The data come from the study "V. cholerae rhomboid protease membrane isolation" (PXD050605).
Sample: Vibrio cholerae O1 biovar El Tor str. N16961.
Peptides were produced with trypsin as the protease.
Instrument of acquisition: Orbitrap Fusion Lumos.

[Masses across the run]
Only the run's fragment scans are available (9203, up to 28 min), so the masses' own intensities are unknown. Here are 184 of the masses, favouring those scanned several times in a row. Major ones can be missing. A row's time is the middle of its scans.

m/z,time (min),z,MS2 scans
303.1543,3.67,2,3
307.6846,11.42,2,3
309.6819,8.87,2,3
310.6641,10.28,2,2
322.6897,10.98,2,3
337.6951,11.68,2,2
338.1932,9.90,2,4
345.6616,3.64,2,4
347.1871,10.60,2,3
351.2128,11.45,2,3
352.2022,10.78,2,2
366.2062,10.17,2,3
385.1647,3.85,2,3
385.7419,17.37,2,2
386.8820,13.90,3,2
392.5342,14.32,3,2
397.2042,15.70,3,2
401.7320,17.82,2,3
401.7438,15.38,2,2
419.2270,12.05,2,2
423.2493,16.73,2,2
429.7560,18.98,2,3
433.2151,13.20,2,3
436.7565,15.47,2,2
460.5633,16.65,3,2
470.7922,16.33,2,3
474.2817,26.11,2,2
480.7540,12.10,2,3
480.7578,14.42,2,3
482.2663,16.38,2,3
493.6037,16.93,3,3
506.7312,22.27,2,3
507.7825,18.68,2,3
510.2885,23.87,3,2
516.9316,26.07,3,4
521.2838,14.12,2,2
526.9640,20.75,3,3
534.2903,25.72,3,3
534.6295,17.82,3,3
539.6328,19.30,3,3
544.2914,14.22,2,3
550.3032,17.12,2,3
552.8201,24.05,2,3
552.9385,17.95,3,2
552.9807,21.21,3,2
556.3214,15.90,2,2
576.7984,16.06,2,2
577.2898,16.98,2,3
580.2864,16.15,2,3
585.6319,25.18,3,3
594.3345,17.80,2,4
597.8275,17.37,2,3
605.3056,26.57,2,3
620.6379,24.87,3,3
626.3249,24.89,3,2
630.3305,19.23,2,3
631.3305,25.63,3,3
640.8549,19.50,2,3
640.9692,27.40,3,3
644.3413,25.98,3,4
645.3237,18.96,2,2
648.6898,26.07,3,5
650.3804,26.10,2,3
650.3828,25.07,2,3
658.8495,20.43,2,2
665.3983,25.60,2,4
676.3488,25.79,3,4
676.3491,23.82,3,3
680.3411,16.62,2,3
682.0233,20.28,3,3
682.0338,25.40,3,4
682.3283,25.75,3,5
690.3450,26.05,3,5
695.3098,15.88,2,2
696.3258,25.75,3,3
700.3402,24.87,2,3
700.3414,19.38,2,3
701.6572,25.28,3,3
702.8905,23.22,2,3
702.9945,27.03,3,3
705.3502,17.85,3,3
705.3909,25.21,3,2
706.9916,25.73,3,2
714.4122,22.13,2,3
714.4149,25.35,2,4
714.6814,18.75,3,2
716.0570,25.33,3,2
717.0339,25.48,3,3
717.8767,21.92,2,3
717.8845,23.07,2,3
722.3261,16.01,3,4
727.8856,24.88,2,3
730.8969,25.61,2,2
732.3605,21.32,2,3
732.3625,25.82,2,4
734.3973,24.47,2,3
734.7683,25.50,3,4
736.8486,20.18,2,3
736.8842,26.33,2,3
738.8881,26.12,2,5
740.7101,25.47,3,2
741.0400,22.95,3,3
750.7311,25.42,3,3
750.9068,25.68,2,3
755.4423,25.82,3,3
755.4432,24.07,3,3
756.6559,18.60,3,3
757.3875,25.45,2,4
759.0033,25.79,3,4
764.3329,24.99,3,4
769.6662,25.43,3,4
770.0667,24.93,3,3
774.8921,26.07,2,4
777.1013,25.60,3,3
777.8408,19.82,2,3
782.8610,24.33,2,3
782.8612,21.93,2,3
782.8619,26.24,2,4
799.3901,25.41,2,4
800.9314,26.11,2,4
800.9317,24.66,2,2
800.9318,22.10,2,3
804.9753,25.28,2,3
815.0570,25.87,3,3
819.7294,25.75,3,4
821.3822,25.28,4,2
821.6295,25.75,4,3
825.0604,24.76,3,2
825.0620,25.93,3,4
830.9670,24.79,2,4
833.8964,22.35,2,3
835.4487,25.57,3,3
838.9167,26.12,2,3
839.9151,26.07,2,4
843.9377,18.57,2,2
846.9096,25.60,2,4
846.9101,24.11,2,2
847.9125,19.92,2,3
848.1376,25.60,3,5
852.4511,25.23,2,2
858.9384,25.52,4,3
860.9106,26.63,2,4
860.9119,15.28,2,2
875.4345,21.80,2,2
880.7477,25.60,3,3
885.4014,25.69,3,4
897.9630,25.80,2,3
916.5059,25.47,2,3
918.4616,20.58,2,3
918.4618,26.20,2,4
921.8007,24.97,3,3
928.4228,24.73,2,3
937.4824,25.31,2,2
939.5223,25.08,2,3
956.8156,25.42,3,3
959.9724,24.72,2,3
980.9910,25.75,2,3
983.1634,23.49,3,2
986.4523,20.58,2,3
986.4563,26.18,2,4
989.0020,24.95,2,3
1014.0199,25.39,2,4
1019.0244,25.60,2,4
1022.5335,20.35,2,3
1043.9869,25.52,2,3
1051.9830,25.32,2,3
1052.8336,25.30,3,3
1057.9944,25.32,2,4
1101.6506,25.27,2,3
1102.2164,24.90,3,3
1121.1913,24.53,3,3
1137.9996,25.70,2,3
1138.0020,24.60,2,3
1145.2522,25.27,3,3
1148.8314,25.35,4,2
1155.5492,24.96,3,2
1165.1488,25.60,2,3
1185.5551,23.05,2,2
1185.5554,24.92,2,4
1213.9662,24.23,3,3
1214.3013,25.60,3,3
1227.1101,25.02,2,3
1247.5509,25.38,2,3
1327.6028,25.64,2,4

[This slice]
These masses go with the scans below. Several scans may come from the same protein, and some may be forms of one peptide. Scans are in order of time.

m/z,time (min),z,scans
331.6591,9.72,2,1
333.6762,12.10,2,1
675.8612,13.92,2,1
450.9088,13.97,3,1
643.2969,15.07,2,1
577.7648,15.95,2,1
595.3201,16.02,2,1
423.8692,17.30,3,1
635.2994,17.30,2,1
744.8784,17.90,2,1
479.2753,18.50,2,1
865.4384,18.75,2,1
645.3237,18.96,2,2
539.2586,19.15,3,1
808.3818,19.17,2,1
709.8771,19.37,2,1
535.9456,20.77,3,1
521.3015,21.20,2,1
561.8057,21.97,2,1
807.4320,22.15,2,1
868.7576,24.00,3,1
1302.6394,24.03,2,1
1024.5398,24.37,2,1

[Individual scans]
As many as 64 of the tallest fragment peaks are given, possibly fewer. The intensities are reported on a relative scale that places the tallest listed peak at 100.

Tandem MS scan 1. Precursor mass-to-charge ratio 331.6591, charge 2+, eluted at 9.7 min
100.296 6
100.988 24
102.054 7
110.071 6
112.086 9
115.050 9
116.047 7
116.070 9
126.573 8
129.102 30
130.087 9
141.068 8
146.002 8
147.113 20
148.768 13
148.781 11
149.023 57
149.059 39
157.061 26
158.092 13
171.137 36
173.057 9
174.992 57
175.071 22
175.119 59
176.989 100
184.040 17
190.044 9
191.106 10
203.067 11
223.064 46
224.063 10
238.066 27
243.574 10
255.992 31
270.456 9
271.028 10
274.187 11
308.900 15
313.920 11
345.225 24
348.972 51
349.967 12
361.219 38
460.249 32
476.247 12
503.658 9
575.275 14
Fragment matches: none
Sequence: no confident match

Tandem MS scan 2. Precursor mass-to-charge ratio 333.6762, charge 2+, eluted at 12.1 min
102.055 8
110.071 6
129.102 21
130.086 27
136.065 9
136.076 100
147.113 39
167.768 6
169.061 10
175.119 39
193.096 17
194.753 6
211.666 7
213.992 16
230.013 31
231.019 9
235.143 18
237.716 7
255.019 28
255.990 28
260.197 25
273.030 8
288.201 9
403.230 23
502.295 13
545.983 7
Fragment matches: none
Sequence: unidentified

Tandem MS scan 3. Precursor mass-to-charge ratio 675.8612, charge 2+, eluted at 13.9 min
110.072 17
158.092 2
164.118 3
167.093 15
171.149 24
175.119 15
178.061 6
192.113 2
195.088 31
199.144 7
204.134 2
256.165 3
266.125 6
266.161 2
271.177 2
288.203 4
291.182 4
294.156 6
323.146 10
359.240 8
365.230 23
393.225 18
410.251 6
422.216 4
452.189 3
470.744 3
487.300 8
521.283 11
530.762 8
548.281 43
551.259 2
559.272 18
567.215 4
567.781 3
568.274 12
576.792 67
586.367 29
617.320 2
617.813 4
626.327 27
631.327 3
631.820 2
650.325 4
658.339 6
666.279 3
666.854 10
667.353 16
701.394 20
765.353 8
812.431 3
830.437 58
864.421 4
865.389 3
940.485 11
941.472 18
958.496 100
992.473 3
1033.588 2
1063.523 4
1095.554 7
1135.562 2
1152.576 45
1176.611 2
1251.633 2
Fragment matches:
110.072 imm H
158.092 y1-NH3
167.093 internal GH-CO
171.149 a2
175.119 y1
195.088 internal GH
199.144 b2
256.165 b3
266.125 internal HQ
271.177 y2-NH3
288.203 y2
294.156 internal VGH
323.146 internal GHQ
359.240 y3
365.230 a4
393.225 b4
422.216 internal VGHQ
452.189 internal GHQE
470.744 y8-H2O++
487.300 y4
521.283 b5
548.281 y9++
567.781 y10-H2O++
568.274 y10-NH3++
576.792 y10++
586.367 y5
617.320 y11-H2O++
617.813 y11-NH3++
626.327 y11++
650.325 b6
666.854 precursor-H2O++
667.353 precursor-NH3++
701.394 y6
765.353 b7
812.431 y7-H2O
830.437 y7
864.421 b8
940.485 y8-H2O
941.472 y8-NH3
958.496 y8
992.473 b9
1063.523 b10
1095.554 y9
1152.576 y10
1176.611 b11
1251.633 y11
Sequence: VVGHQEDVQALR
Certainty: 99%
Close rivals: n/a
Protein: 4-hydroxyphenylpyruvate dioxygenase (VC_1344, H9L4S8)

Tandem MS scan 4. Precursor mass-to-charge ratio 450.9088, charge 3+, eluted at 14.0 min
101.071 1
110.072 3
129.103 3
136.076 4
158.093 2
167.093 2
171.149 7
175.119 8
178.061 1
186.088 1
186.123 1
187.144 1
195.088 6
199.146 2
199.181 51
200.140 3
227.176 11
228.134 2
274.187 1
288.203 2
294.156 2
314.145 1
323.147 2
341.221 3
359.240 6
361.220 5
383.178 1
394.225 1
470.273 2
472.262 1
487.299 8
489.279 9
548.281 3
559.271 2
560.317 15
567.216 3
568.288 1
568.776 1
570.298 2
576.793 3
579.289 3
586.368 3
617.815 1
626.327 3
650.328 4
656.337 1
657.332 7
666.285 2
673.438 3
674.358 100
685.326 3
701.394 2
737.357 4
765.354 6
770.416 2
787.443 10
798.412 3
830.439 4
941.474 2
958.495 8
Same neutral mass as scan 3, at another charge and at about the same time. Shared peaks include that scan's y4, y5, y6, y7, y8, y9++, y10++ and y11++.
Fragment matches:
101.071 imm Q
110.072 imm H
158.093 y1-NH3
171.149 a2
175.119 y1
199.146 b2
288.203 y2
294.156 internal VGH
323.147 internal GHQ
359.240 y3
383.178 b7++
470.273 y4-NH3
487.299 y4
548.281 y9++
576.793 y10++
586.368 y5
617.815 y11-NH3++
626.327 y11++
650.328 b6
701.394 y6
737.357 a7
765.354 b7
830.439 y7
941.474 y8-NH3
958.495 y8
Sequence: VVGHQEDVQALR
Certainty: 99%
Close rivals: n/a
Protein: 4-hydroxyphenylpyruvate dioxygenase (VC_1344, H9L4S8)
Likely interfering peptide: LINAQSVR (2+), giving b2 227.176, y2 274.187, b3 341.221, y3 361.220, y4 489.279, y5 560.317, y6 674.358, y7 787.443

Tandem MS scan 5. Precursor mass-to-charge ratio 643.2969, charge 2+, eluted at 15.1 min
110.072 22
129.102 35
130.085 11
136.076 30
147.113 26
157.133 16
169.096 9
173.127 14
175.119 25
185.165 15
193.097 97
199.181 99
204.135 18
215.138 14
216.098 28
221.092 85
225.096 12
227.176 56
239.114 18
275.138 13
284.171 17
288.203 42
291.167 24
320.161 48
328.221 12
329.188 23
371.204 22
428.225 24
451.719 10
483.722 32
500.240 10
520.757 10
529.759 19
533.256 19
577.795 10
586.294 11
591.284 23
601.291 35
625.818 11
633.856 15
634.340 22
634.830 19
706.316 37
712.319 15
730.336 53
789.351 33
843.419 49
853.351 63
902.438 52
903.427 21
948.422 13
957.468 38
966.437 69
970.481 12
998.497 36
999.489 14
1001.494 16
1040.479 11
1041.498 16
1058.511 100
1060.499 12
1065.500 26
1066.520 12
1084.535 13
Fragment matches:
110.072 imm H
129.102 y1-H2O
130.085 y1-NH3
136.076 imm Y
147.113 y1
193.097 a2
204.135 y2
221.092 b2
291.167 y3
320.161 b3
428.225 y4
451.719 y8-CH4SO++
483.722 y8++
533.256 y9++
591.284 y5
706.316 y6
789.351 y7-CH4SO
853.351 y7
902.438 y8-CH4SO
948.422 y8-H2O
966.437 y8
1065.500 y9
Sequence: GYVLM[+15.9949]DYHSGK
Certainty: 99%
Close rivals: n/a
Protein: serine-type D-Ala-D-Ala carboxypeptidase (FLM02_01315, A0A543ZPY0)

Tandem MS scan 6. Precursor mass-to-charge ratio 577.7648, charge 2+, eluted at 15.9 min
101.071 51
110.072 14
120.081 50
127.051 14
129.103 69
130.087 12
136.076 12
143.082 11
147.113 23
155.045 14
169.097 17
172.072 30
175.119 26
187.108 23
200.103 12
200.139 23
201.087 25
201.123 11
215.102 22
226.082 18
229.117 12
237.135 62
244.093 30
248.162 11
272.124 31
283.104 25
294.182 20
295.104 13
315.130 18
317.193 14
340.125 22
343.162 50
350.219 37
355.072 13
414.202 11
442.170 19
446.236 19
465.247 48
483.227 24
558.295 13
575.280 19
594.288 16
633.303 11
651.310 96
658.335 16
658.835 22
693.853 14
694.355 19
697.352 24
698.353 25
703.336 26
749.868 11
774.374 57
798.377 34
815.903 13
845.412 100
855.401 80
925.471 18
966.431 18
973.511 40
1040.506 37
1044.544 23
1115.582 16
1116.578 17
Fragment matches:
101.071 imm Q
120.081 imm F
129.103 y1-H2O
130.087 y1-NH3
147.113 y1
155.045 b2-NH3
172.072 b2
226.082 internal GEG-H2O
244.093 internal GEG
283.104 b3-NH3
294.182 y2
340.125 b4-NH3
465.247 y4
483.227 y9-H2O++
594.288 y5
633.303 y6-H2O
651.310 y6
798.377 y7
855.401 y8
966.431 y9-NH3
Sequence: GNQGFGEGNFK
Certainty: 99%
Close rivals: n/a
Protein: 4-hydroxyphenylpyruvate dioxygenase (VC_1344, H9L4S8)
Likely interfering peptide: VDQAAEAAKAAQEEAAR (3+), giving y1 175.119, b2 215.102, y3 317.193, b3 343.162, b4 414.202, y4 446.236, y5 575.280, y6 703.336, y7 774.374, y8 845.412, y9 973.511, y10 1044.544, y11 1115.582

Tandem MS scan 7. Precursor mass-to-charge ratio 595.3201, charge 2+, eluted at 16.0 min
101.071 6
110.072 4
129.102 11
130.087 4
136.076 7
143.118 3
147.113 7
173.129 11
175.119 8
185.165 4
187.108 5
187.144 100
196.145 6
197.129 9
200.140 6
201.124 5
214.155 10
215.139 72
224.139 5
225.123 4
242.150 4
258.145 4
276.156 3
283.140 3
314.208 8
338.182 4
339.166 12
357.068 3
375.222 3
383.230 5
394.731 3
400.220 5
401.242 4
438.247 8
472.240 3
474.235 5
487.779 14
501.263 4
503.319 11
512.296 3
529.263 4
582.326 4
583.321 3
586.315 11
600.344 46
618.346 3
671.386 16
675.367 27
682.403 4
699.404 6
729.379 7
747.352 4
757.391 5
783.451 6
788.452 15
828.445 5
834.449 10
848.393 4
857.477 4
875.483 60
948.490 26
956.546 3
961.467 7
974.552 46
Fragment matches:
101.071 a1
136.076 imm Y
175.119 y1
214.155 a2
224.139 b2-H2O
225.123 b2-NH3
242.150 b2
258.145 internal SAV
338.182 b3-H2O
339.166 b3-NH3
583.321 y6-NH3
586.315 precursor-H2O++
600.344 y6
671.386 y7
834.449 y8
948.490 y9
Sequence: QLNYAPSAVAR
Certainty: 99%
Close rivals: n/a
Protein: HTH-type transcriptional repressor PurR (purR, Q9KRC1)
Likely interfering peptide: TLVSLGDKVEK (2+), giving y1 147.113, b2 215.139, y2 276.156, b3 314.208, y3 375.222, b4 401.242, y4 503.319, y5 618.346, y6 675.367, y7 788.452, y8 875.483, y9 974.552

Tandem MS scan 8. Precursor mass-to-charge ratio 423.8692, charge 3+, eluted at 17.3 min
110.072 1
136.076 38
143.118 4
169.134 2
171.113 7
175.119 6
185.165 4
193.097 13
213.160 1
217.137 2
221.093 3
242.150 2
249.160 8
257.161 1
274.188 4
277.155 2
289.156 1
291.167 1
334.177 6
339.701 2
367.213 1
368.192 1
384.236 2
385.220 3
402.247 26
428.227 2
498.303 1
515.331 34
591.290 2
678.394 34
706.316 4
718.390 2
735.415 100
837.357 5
Compared with scan 5, this peptide measures about 15.99 Da lighter. The peaks in common include that scan's b2, y3, y4, y5 and y6. Shifted by that mass: that scan's y7 to 837.357.
Fragment matches:
110.072 imm H
136.076 imm Y
193.097 a2
221.093 b2
291.167 y3
428.227 y4
591.290 y5
706.316 y6
837.357 y7
Sequence: GYVLMDYHSGK
Certainty: 98%
Close rivals: n/a
Protein: serine-type D-Ala-D-Ala carboxypeptidase (FLM02_01315, A0A543ZPY0)
Likely interfering peptide: LGYIQVR (2+), giving b2 171.113, y1 175.119, y2 274.188, b3 334.177, y3 402.247, y4 515.331, y5 678.394, y6 735.415

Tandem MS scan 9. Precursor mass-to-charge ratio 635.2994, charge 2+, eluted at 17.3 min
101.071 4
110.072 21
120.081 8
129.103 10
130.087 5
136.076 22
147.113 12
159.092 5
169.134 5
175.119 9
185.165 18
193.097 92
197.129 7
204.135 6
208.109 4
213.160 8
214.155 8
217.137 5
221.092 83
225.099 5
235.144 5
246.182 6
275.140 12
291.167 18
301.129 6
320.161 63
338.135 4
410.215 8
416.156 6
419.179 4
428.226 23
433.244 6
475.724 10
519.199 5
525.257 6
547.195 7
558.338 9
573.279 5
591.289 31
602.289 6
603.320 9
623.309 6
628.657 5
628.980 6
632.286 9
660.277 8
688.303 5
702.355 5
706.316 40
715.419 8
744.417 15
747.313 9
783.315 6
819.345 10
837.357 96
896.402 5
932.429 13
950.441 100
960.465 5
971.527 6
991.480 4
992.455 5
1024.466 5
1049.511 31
The same neutral mass as scan 8, in a different charge state and at about the same time. The peaks in common include scan 8's b2, y3, y4, y5, y6 and y7.
Fragment matches:
110.072 imm H
129.103 y1-H2O
130.087 y1-NH3
136.076 imm Y
147.113 y1
185.165 internal VL-CO
193.097 a2
204.135 y2
213.160 internal VL
221.092 b2
225.099 internal HS
291.167 y3
301.129 internal YH
320.161 b3
410.215 y4-H2O
416.156 internal DYH
419.179 y7++
428.226 y4
433.244 b4
475.724 y8++
525.257 y9++
547.195 internal MDYH
573.279 y5-H2O
591.289 y5
688.303 y6-H2O
706.316 y6
819.345 y7-H2O
837.357 y7
932.429 y8-H2O
950.441 y8
1049.511 y9
Sequence: GYVLMDYHSGK
Certainty: 99%
Close rivals: n/a
Protein: serine-type D-Ala-D-Ala carboxypeptidase (FLM02_01315, A0A543ZPY0)

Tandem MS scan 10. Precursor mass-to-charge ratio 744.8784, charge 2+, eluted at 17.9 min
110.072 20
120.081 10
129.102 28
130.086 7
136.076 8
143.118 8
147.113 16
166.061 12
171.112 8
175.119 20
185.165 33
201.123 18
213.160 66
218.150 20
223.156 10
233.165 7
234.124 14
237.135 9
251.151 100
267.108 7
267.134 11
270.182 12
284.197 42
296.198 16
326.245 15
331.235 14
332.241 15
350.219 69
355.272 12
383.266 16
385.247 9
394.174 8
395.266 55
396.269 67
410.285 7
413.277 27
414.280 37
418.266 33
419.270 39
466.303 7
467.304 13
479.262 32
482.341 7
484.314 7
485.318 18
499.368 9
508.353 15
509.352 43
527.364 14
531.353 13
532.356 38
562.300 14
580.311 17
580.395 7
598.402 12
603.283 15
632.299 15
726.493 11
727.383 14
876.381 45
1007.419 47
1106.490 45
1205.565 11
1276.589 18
Fragment matches:
175.119 y1
185.165 a2
213.160 b2
270.182 internal VAV
284.197 b3
355.272 a4
383.266 b4
603.283 y5
876.381 y8
1007.419 y9
1106.490 y10
1205.565 y11
1276.589 y12
Sequence: LVAVVMGTDNENAR
Certainty: 99%
Close rivals: n/a
Protein: serine-type D-Ala-D-Ala carboxypeptidase (FLM02_01315, A0A543ZPY0)

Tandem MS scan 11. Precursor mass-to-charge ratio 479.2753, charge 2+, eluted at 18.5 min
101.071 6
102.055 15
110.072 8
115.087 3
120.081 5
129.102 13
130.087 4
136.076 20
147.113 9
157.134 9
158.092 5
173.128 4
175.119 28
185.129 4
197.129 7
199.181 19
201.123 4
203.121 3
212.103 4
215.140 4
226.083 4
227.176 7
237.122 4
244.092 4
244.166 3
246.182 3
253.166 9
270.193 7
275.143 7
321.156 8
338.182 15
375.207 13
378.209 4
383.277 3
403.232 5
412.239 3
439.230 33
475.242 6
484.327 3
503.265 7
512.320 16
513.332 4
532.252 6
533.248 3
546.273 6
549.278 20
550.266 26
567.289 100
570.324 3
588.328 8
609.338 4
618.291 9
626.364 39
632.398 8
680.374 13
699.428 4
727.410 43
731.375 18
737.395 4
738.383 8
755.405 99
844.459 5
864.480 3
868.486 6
Fragment matches:
129.102 y1-H2O
130.087 y1-NH3
147.113 y1
199.181 a2
227.176 b2
375.207 y3
503.265 y5
618.291 y6
731.375 y7
844.459 y8
Sequence: ILIDGAPMK
Certainty: 90%
Close rivals: n/a
Protein: 4-hydroxyphenylpyruvate dioxygenase (VC_1344, H9L4S8)

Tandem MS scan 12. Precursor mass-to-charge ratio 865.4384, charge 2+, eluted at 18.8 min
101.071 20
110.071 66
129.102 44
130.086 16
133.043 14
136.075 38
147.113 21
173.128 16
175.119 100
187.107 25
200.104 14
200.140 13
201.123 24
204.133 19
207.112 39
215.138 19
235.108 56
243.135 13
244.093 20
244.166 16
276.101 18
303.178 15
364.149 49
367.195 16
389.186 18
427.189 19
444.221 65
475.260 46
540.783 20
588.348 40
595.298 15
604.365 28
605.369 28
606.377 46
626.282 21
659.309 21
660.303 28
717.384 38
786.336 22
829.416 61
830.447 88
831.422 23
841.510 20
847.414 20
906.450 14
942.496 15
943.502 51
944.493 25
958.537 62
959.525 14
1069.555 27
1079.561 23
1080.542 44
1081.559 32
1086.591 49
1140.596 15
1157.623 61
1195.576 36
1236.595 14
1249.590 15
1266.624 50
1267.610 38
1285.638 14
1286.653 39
Fragment matches:
101.071 imm Q
173.128 a2
175.119 y1
201.123 b2
303.178 y2
427.189 b4-NH3
475.260 y4
588.348 y5
626.282 b6-H2O
717.384 y6
958.537 y8
1069.555 y9-NH3
1086.591 y9
1140.596 y10-NH3
1157.623 y10
1286.653 y11
Sequence: LSNEEAQQLEITAQR
Certainty: 99%
Close rivals: n/a
Protein: HemY protein (VC_0117, Q9KVM4)
Likely interfering peptide: YAEVADHLGLSQPGDR (2+), giving b2 235.108, b3 364.149, y4 444.221, y6 659.309, b7 786.336, y8 829.416, y9 942.496, y10 1079.561

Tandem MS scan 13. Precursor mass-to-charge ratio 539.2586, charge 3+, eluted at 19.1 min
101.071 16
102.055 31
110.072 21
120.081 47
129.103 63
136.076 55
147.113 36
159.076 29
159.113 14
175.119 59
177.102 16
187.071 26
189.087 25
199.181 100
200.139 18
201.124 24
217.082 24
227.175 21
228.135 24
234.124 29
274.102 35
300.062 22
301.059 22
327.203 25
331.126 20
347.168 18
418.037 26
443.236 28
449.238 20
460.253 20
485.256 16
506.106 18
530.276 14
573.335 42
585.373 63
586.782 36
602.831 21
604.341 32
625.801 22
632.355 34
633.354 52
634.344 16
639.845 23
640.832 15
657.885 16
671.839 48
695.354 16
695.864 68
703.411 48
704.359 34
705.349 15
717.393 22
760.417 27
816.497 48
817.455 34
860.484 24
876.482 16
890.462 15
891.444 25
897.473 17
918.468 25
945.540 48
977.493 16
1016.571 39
Fragment matches:
101.071 imm Q
102.055 imm E
110.072 imm H
175.119 y1
274.102 b3
331.126 b4
449.238 y7++
586.782 y9++
671.839 y11++
760.417 y6
897.473 y7
Sequence: GSEGLM[+15.9949]QHWAQLSR
Certainty: 90%
Close rivals: n/a
Protein: HemY protein (VC_0117, Q9KVM4)
Likely interfering peptide: LIDASTAEIVETAKR (3+), giving b2 227.175, y5 604.341, y6 703.411, y7 816.497, y8 945.540, y9 1016.571

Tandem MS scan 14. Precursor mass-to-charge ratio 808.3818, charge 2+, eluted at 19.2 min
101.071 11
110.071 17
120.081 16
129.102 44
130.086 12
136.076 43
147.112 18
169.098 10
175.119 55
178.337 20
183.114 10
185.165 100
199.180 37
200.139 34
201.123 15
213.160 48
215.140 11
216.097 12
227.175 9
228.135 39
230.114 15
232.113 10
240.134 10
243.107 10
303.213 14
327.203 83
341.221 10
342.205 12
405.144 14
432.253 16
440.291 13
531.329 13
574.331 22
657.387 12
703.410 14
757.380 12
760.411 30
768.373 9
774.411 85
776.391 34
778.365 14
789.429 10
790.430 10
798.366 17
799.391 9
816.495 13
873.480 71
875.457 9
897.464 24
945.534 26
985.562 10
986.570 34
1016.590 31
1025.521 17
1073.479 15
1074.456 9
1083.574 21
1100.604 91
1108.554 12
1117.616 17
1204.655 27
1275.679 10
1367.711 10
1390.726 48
Same neutral mass as scan 13, in a different charge state and at about the same time. Shared peaks include that scan's y1, y6 and y7.
Fragment matches:
101.071 imm Q
110.071 imm H
175.119 y1
574.331 y5
760.411 y6
776.391 precursor-CH4SO++
897.464 y7
1025.521 y8
Sequence: GSEGLM[+15.9949]QHWAQLSR
Certainty: 90%
Close rivals: n/a
Protein: HemY protein (VC_0117, Q9KVM4)
Likely interfering peptide: LIDASTAEIVETAKR (2+), giving b2 227.175, y2 303.213, b3 342.205, y6 703.410, y7 816.495, y8 945.534, y10 1117.616, y11 1204.655, y13 1390.726

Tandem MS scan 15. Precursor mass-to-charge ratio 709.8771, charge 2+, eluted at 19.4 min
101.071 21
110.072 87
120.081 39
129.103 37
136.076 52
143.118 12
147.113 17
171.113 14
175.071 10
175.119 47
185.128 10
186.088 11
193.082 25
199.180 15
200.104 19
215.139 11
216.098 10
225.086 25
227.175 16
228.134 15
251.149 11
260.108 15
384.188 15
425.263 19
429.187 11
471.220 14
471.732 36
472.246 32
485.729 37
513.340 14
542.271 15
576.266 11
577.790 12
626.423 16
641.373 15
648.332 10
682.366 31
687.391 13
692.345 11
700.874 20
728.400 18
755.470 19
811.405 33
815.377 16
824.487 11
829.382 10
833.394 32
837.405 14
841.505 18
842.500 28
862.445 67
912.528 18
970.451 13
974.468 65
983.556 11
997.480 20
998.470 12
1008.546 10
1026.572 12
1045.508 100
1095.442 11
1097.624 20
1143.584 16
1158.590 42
Fragment matches:
101.071 imm Q
175.071 y2-H2O
193.082 y2
513.340 b5
576.266 y6
626.423 b6
700.874 precursor-NH3++
755.470 b7
824.487 b8-H2O
842.500 b8
1026.572 b10
1097.624 b11
Sequence: KALSLLESPSAQSS with an M+1 precursor
Certainty: 85%
Close rivals: n/a
Protein: HemY protein (VC_0117, Q9KVM4)

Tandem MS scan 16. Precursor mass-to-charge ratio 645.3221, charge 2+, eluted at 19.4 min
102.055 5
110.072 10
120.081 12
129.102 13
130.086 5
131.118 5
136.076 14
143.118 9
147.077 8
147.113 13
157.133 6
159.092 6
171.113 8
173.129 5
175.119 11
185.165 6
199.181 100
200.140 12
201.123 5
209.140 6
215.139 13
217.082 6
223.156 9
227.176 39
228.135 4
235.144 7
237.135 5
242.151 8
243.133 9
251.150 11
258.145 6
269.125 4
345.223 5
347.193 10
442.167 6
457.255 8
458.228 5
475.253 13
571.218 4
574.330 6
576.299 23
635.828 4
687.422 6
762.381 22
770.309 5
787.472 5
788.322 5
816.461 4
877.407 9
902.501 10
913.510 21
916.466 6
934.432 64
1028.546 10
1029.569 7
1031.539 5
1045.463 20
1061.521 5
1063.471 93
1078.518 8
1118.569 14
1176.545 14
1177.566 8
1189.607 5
Fragment matches:
102.055 imm E
129.102 y1-H2O
130.086 y1-NH3
147.113 y1
159.092 imm W
199.181 a2
215.139 internal LE-CO
227.176 b2
243.133 internal LE
258.145 y2-H2O
347.193 y3
458.228 y4-NH3
475.253 y4
576.299 y5
762.381 y6
877.407 y7
934.432 y8
1045.463 y9-H2O
1063.471 y9
1176.545 y10
Sequence: LLEGDWTQAEK
Certainty: 99%
Close rivals: n/a
Protein: HemY protein (VC_0117, Q9KVM4)

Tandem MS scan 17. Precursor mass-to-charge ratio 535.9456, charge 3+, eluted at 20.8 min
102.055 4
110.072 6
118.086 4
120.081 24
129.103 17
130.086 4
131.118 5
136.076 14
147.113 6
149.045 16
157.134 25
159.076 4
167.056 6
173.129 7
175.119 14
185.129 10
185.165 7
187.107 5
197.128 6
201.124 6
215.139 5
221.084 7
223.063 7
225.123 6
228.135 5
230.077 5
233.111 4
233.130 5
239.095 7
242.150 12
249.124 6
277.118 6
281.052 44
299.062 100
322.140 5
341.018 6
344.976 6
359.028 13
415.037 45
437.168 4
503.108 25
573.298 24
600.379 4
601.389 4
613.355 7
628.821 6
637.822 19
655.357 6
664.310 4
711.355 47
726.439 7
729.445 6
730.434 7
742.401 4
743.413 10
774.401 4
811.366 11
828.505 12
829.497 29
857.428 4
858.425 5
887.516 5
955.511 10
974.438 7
Fragment matches:
102.055 imm E
120.081 imm F
157.134 a2
175.119 y1
185.129 b2
573.298 y9++
628.821 y10-H2O++
637.822 y10++
711.355 y11++
Sequence: ALFESIEEDQIRR
Certainty: 90%
Close rivals: n/a
Protein: 4-hydroxyphenylpyruvate dioxygenase (VC_1344, H9L4S8)

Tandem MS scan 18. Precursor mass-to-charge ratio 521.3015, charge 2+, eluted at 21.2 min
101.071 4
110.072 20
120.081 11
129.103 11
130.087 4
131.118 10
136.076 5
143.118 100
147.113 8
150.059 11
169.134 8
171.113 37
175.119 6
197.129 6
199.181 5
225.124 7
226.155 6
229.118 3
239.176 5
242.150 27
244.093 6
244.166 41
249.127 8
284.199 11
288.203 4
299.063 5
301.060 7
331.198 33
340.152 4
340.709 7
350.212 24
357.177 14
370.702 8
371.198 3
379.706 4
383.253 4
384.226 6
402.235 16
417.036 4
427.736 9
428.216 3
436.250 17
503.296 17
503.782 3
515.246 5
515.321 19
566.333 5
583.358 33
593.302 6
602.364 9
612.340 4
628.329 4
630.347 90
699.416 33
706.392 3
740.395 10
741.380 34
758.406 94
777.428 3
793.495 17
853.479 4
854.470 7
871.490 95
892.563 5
Fragment matches:
101.071 imm Q
129.103 y1-H2O
130.087 y1-NH3
143.118 a2
147.113 y1
171.113 b2
226.155 y2-H2O
229.118 internal DI
242.150 internal LQ
244.093 internal QD
244.166 y2
284.199 b3
331.198 y3
357.177 internal LQD
370.702 y7-H2O++
379.706 y7++
384.226 y4-H2O
402.235 y4
427.736 y8-NH3++
428.216 internal QDIA
436.250 y8++
515.321 y5
612.340 y6-H2O
630.347 y6
740.395 y7-H2O
741.380 y7-NH3
758.406 y7
853.479 y8-H2O
854.470 y8-NH3
871.490 y8
Sequence: GILQDIASPK
Certainty: 99%
Close rivals: n/a
Protein: HemY protein (VC_0117, Q9KVM4)

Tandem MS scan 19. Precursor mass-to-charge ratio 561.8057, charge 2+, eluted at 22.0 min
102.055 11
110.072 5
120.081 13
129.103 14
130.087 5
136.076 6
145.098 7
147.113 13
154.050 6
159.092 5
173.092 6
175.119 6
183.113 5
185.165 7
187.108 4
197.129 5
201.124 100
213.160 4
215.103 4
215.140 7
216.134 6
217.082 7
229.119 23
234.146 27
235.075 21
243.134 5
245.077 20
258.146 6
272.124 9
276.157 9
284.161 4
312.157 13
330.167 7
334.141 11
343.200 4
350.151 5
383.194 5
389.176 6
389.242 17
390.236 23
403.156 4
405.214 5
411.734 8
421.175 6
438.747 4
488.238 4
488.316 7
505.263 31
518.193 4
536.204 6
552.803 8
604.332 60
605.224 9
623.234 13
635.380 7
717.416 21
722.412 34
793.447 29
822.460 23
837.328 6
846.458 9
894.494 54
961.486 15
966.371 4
Fragment matches:
102.055 imm E
120.081 imm F
129.103 y1-H2O
130.087 y1-NH3
145.098 internal TA-CO
147.113 y1
173.092 internal TA
185.165 internal VL-CO
197.129 internal LT-H2O
201.124 a2
213.160 internal VL
215.140 internal LT
229.119 b2
243.134 internal LE
258.146 y2-H2O
276.157 y2
312.157 b3-H2O
330.167 b3
383.194 b4-H2O
389.242 y3
405.214 internal ASFV
438.747 y8-H2O++
488.238 b5
488.316 y4
552.803 precursor-H2O++
635.380 y5
722.412 y6
793.447 y7
894.494 y8
Sequence: DLTASFVLEK
Certainty: 99%
Close rivals: n/a
Protein: serine-type D-Ala-D-Ala carboxypeptidase (FLM02_01315, A0A543ZPY0)

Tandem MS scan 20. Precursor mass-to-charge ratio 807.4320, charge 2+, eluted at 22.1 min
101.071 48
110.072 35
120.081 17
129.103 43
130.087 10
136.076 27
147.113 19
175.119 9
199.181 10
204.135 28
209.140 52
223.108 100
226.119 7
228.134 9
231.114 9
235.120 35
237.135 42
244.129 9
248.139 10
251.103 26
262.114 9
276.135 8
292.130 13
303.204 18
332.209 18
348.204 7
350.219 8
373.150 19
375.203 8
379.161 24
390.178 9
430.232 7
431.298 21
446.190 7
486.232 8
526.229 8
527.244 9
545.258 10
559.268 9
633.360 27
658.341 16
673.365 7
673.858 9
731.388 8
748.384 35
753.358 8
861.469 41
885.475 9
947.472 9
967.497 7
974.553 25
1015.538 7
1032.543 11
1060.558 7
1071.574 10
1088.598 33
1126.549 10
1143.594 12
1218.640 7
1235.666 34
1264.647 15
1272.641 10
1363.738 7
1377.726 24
Fragment matches:
101.071 imm Q
110.072 imm H
120.081 imm F
129.103 y1-H2O
130.087 y1-NH3
147.113 y1
209.140 a2
237.135 b2
244.129 y2-H2O
332.209 b3-H2O
350.219 b3
731.388 y6
947.472 y8
1060.558 y9
1126.549 b10
1264.647 y11
1377.726 y12
Sequence: HVIGFLSEQDLLDK
Certainty: 99%
Close rivals: n/a
Protein: Inosine monophosphate dehydrogenase-related protein (VC_1031, Q9KT74)

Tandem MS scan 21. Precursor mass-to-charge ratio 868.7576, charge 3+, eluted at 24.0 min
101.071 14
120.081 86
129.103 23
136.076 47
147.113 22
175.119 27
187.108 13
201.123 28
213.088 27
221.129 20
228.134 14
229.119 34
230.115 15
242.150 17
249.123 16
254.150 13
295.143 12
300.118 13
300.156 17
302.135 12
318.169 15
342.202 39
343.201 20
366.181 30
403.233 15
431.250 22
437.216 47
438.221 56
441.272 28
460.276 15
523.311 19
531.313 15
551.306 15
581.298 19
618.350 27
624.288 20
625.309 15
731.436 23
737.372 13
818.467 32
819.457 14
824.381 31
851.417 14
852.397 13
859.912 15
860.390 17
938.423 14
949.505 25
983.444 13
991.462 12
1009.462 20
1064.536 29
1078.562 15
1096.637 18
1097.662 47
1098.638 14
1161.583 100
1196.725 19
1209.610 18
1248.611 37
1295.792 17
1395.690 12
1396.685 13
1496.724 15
Fragment matches:
101.071 imm Q
120.081 imm F
129.103 y1-H2O
136.076 imm Y
147.113 y1
187.108 b2
230.115 internal SAA
300.118 internal SPD
302.135 b3
343.201 internal TLQ
460.276 y4
531.313 y5
581.298 y11++
618.350 y6
731.436 y7
818.467 y8
938.423 b8
949.505 y9
991.462 b9-H2O
1009.462 b9
1064.536 y10
1161.583 y11
1248.611 y12
1395.690 y13
1396.685 y13 isotope
1496.724 y14
Sequence: VSDYMTLQAVTFSPDMSLSAALEK
Certainty: 99%
Close rivals: n/a
Protein: Inosine monophosphate dehydrogenase-related protein (VC_1031, Q9KT74)

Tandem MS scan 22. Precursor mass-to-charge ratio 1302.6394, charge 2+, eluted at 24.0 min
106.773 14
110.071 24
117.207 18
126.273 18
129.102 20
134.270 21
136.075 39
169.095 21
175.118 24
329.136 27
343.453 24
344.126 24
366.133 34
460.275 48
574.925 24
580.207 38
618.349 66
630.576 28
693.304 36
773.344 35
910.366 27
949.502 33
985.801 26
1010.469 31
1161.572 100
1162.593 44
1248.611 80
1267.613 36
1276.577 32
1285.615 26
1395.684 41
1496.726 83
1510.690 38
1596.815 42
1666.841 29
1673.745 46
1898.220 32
Same neutral mass as scan 21, in a different charge state and at about the same time. The peaks in common include that scan's y4, y6, y9, y11, y12, y13 and y14.
Fragment matches:
129.102 y1-H2O
136.075 imm Y
169.095 b2-H2O
344.126 internal PDM
460.275 y4
618.349 y6
949.502 y9
1161.572 y11
1248.611 y12
1395.684 y13
1496.726 y14
1666.841 y16
Sequence: VSDYMTLQAVTFSPDMSLSAALEK
Certainty: 90%
Close rivals: n/a
Protein: Inosine monophosphate dehydrogenase-related protein (VC_1031, Q9KT74)

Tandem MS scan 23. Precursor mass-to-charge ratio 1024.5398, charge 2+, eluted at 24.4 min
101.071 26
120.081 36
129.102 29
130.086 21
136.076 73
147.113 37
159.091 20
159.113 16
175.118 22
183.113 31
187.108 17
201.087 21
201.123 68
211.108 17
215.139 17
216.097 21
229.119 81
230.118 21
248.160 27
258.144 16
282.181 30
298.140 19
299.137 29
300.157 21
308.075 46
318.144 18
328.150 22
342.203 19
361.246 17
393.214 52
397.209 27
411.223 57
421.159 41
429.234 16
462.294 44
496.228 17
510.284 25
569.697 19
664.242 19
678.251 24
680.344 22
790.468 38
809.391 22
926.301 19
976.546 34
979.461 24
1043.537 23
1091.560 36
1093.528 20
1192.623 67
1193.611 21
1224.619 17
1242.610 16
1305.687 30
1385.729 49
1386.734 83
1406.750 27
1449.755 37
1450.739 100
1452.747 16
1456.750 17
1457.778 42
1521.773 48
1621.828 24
Fragment matches:
129.102 y1-H2O
130.086 y1-NH3
147.113 y1
201.123 a2
211.108 b2-H2O
229.119 b2
258.144 internal SVA
298.140 internal APE
328.150 internal PET
342.203 b3
397.209 internal VAPE
411.223 b4-H2O
421.159 internal AAM[+15.9949]M
429.234 b4
496.228 y4
510.284 b5-H2O
680.344 y6
809.391 y7
1385.729 y13-CH4SO
1449.755 y13
Sequence: EVLSVAPETSIIELAAM[+15.9949]MK
Certainty: 50%
Close rivals: EVLSVAPETSIIELAAMM[+15.9949]K 35%
Too few site-determining ions to place the modification firmly.
Protein: Inosine monophosphate dehydrogenase-related protein (VC_1031, Q9KT74)

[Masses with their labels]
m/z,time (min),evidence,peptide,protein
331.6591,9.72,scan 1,not assigned,-
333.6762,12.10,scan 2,not assigned,-
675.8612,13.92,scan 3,VVGHQEDVQALR,4-hydroxyphenylpyruvate dioxygenase (H9L4S8)
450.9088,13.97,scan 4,VVGHQEDVQALR,4-hydroxyphenylpyruvate dioxygenase (H9L4S8)
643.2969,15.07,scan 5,GYVLM[+15.9949]DYHSGK,serine-type D-Ala-D-Ala carboxypeptidase (A0A543ZPY0)
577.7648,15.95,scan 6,GNQGFGEGNFK,4-hydroxyphenylpyruvate dioxygenase (H9L4S8)
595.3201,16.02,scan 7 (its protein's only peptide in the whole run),QLNYAPSAVAR,purR (rests on one peptide)
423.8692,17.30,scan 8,GYVLMDYHSGK,serine-type D-Ala-D-Ala carboxypeptidase (A0A543ZPY0)
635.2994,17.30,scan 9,GYVLMDYHSGK,serine-type D-Ala-D-Ala carboxypeptidase (A0A543ZPY0)
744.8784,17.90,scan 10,LVAVVMGTDNENAR,serine-type D-Ala-D-Ala carboxypeptidase (A0A543ZPY0)
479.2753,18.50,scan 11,ILIDGAPMK,4-hydroxyphenylpyruvate dioxygenase (H9L4S8)
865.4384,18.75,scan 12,LSNEEAQQLEITAQR,HemY protein (Q9KVM4)
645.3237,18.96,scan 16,LLEGDWTQAEK,HemY protein (Q9KVM4)
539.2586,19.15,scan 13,GSEGLM[+15.9949]QHWAQLSR,HemY protein (Q9KVM4)
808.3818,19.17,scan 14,GSEGLM[+15.9949]QHWAQLSR,HemY protein (Q9KVM4)
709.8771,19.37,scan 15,KALSLLESPSAQSS with an M+1 precursor,HemY protein (Q9KVM4)
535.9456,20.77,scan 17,ALFESIEEDQIRR,4-hydroxyphenylpyruvate dioxygenase (H9L4S8)
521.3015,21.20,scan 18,GILQDIASPK,HemY protein (Q9KVM4)
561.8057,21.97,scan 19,DLTASFVLEK,serine-type D-Ala-D-Ala carboxypeptidase (A0A543ZPY0)
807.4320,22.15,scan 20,HVIGFLSEQDLLDK,Inosine monophosphate dehydrogenase-related protein (Q9KT74)
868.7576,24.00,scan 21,VSDYMTLQAVTFSPDMSLSAALEK,Inosine monophosphate dehydrogenase-related protein (Q9KT74)
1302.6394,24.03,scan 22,VSDYMTLQAVTFSPDMSLSAALEK,Inosine monophosphate dehydrogenase-related protein (Q9KT74)
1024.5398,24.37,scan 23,EVLSVAPETSIIELAAM[+15.9949]MK (site uncertain),Inosine monophosphate dehydrogenase-related protein (Q9KT74)

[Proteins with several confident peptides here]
- Scans 3, 4, 6, 11 and 17: 4 peptides of 4-hydroxyphenylpyruvate dioxygenase (VC_1344, H9L4S8). These scans cover residues 292-303, 307-315 and 340-363 of its 369 residues.
- Scans 5, 8, 9, 10 and 19: 3 peptides of serine-type D-Ala-D-Ala carboxypeptidase (FLM02_01315, A0A543ZPY0). These scans cover residues 41-51, 254-267 and 326-335 of its 391 residues.
- Scans 12, 13, 14, 15, 16 and 18: 5 peptides of HemY protein (VC_0117, Q9KVM4). These scans cover residues 95-105, 218-256 and 385-398 of its 398 residues.
- Scans 20, 21, 22 and 23: 3 peptides of Inosine monophosphate dehydrogenase-related protein (VC_1031, Q9KT74). These scans cover residues 14-37, 54-67 and 88-106 of its 146 residues.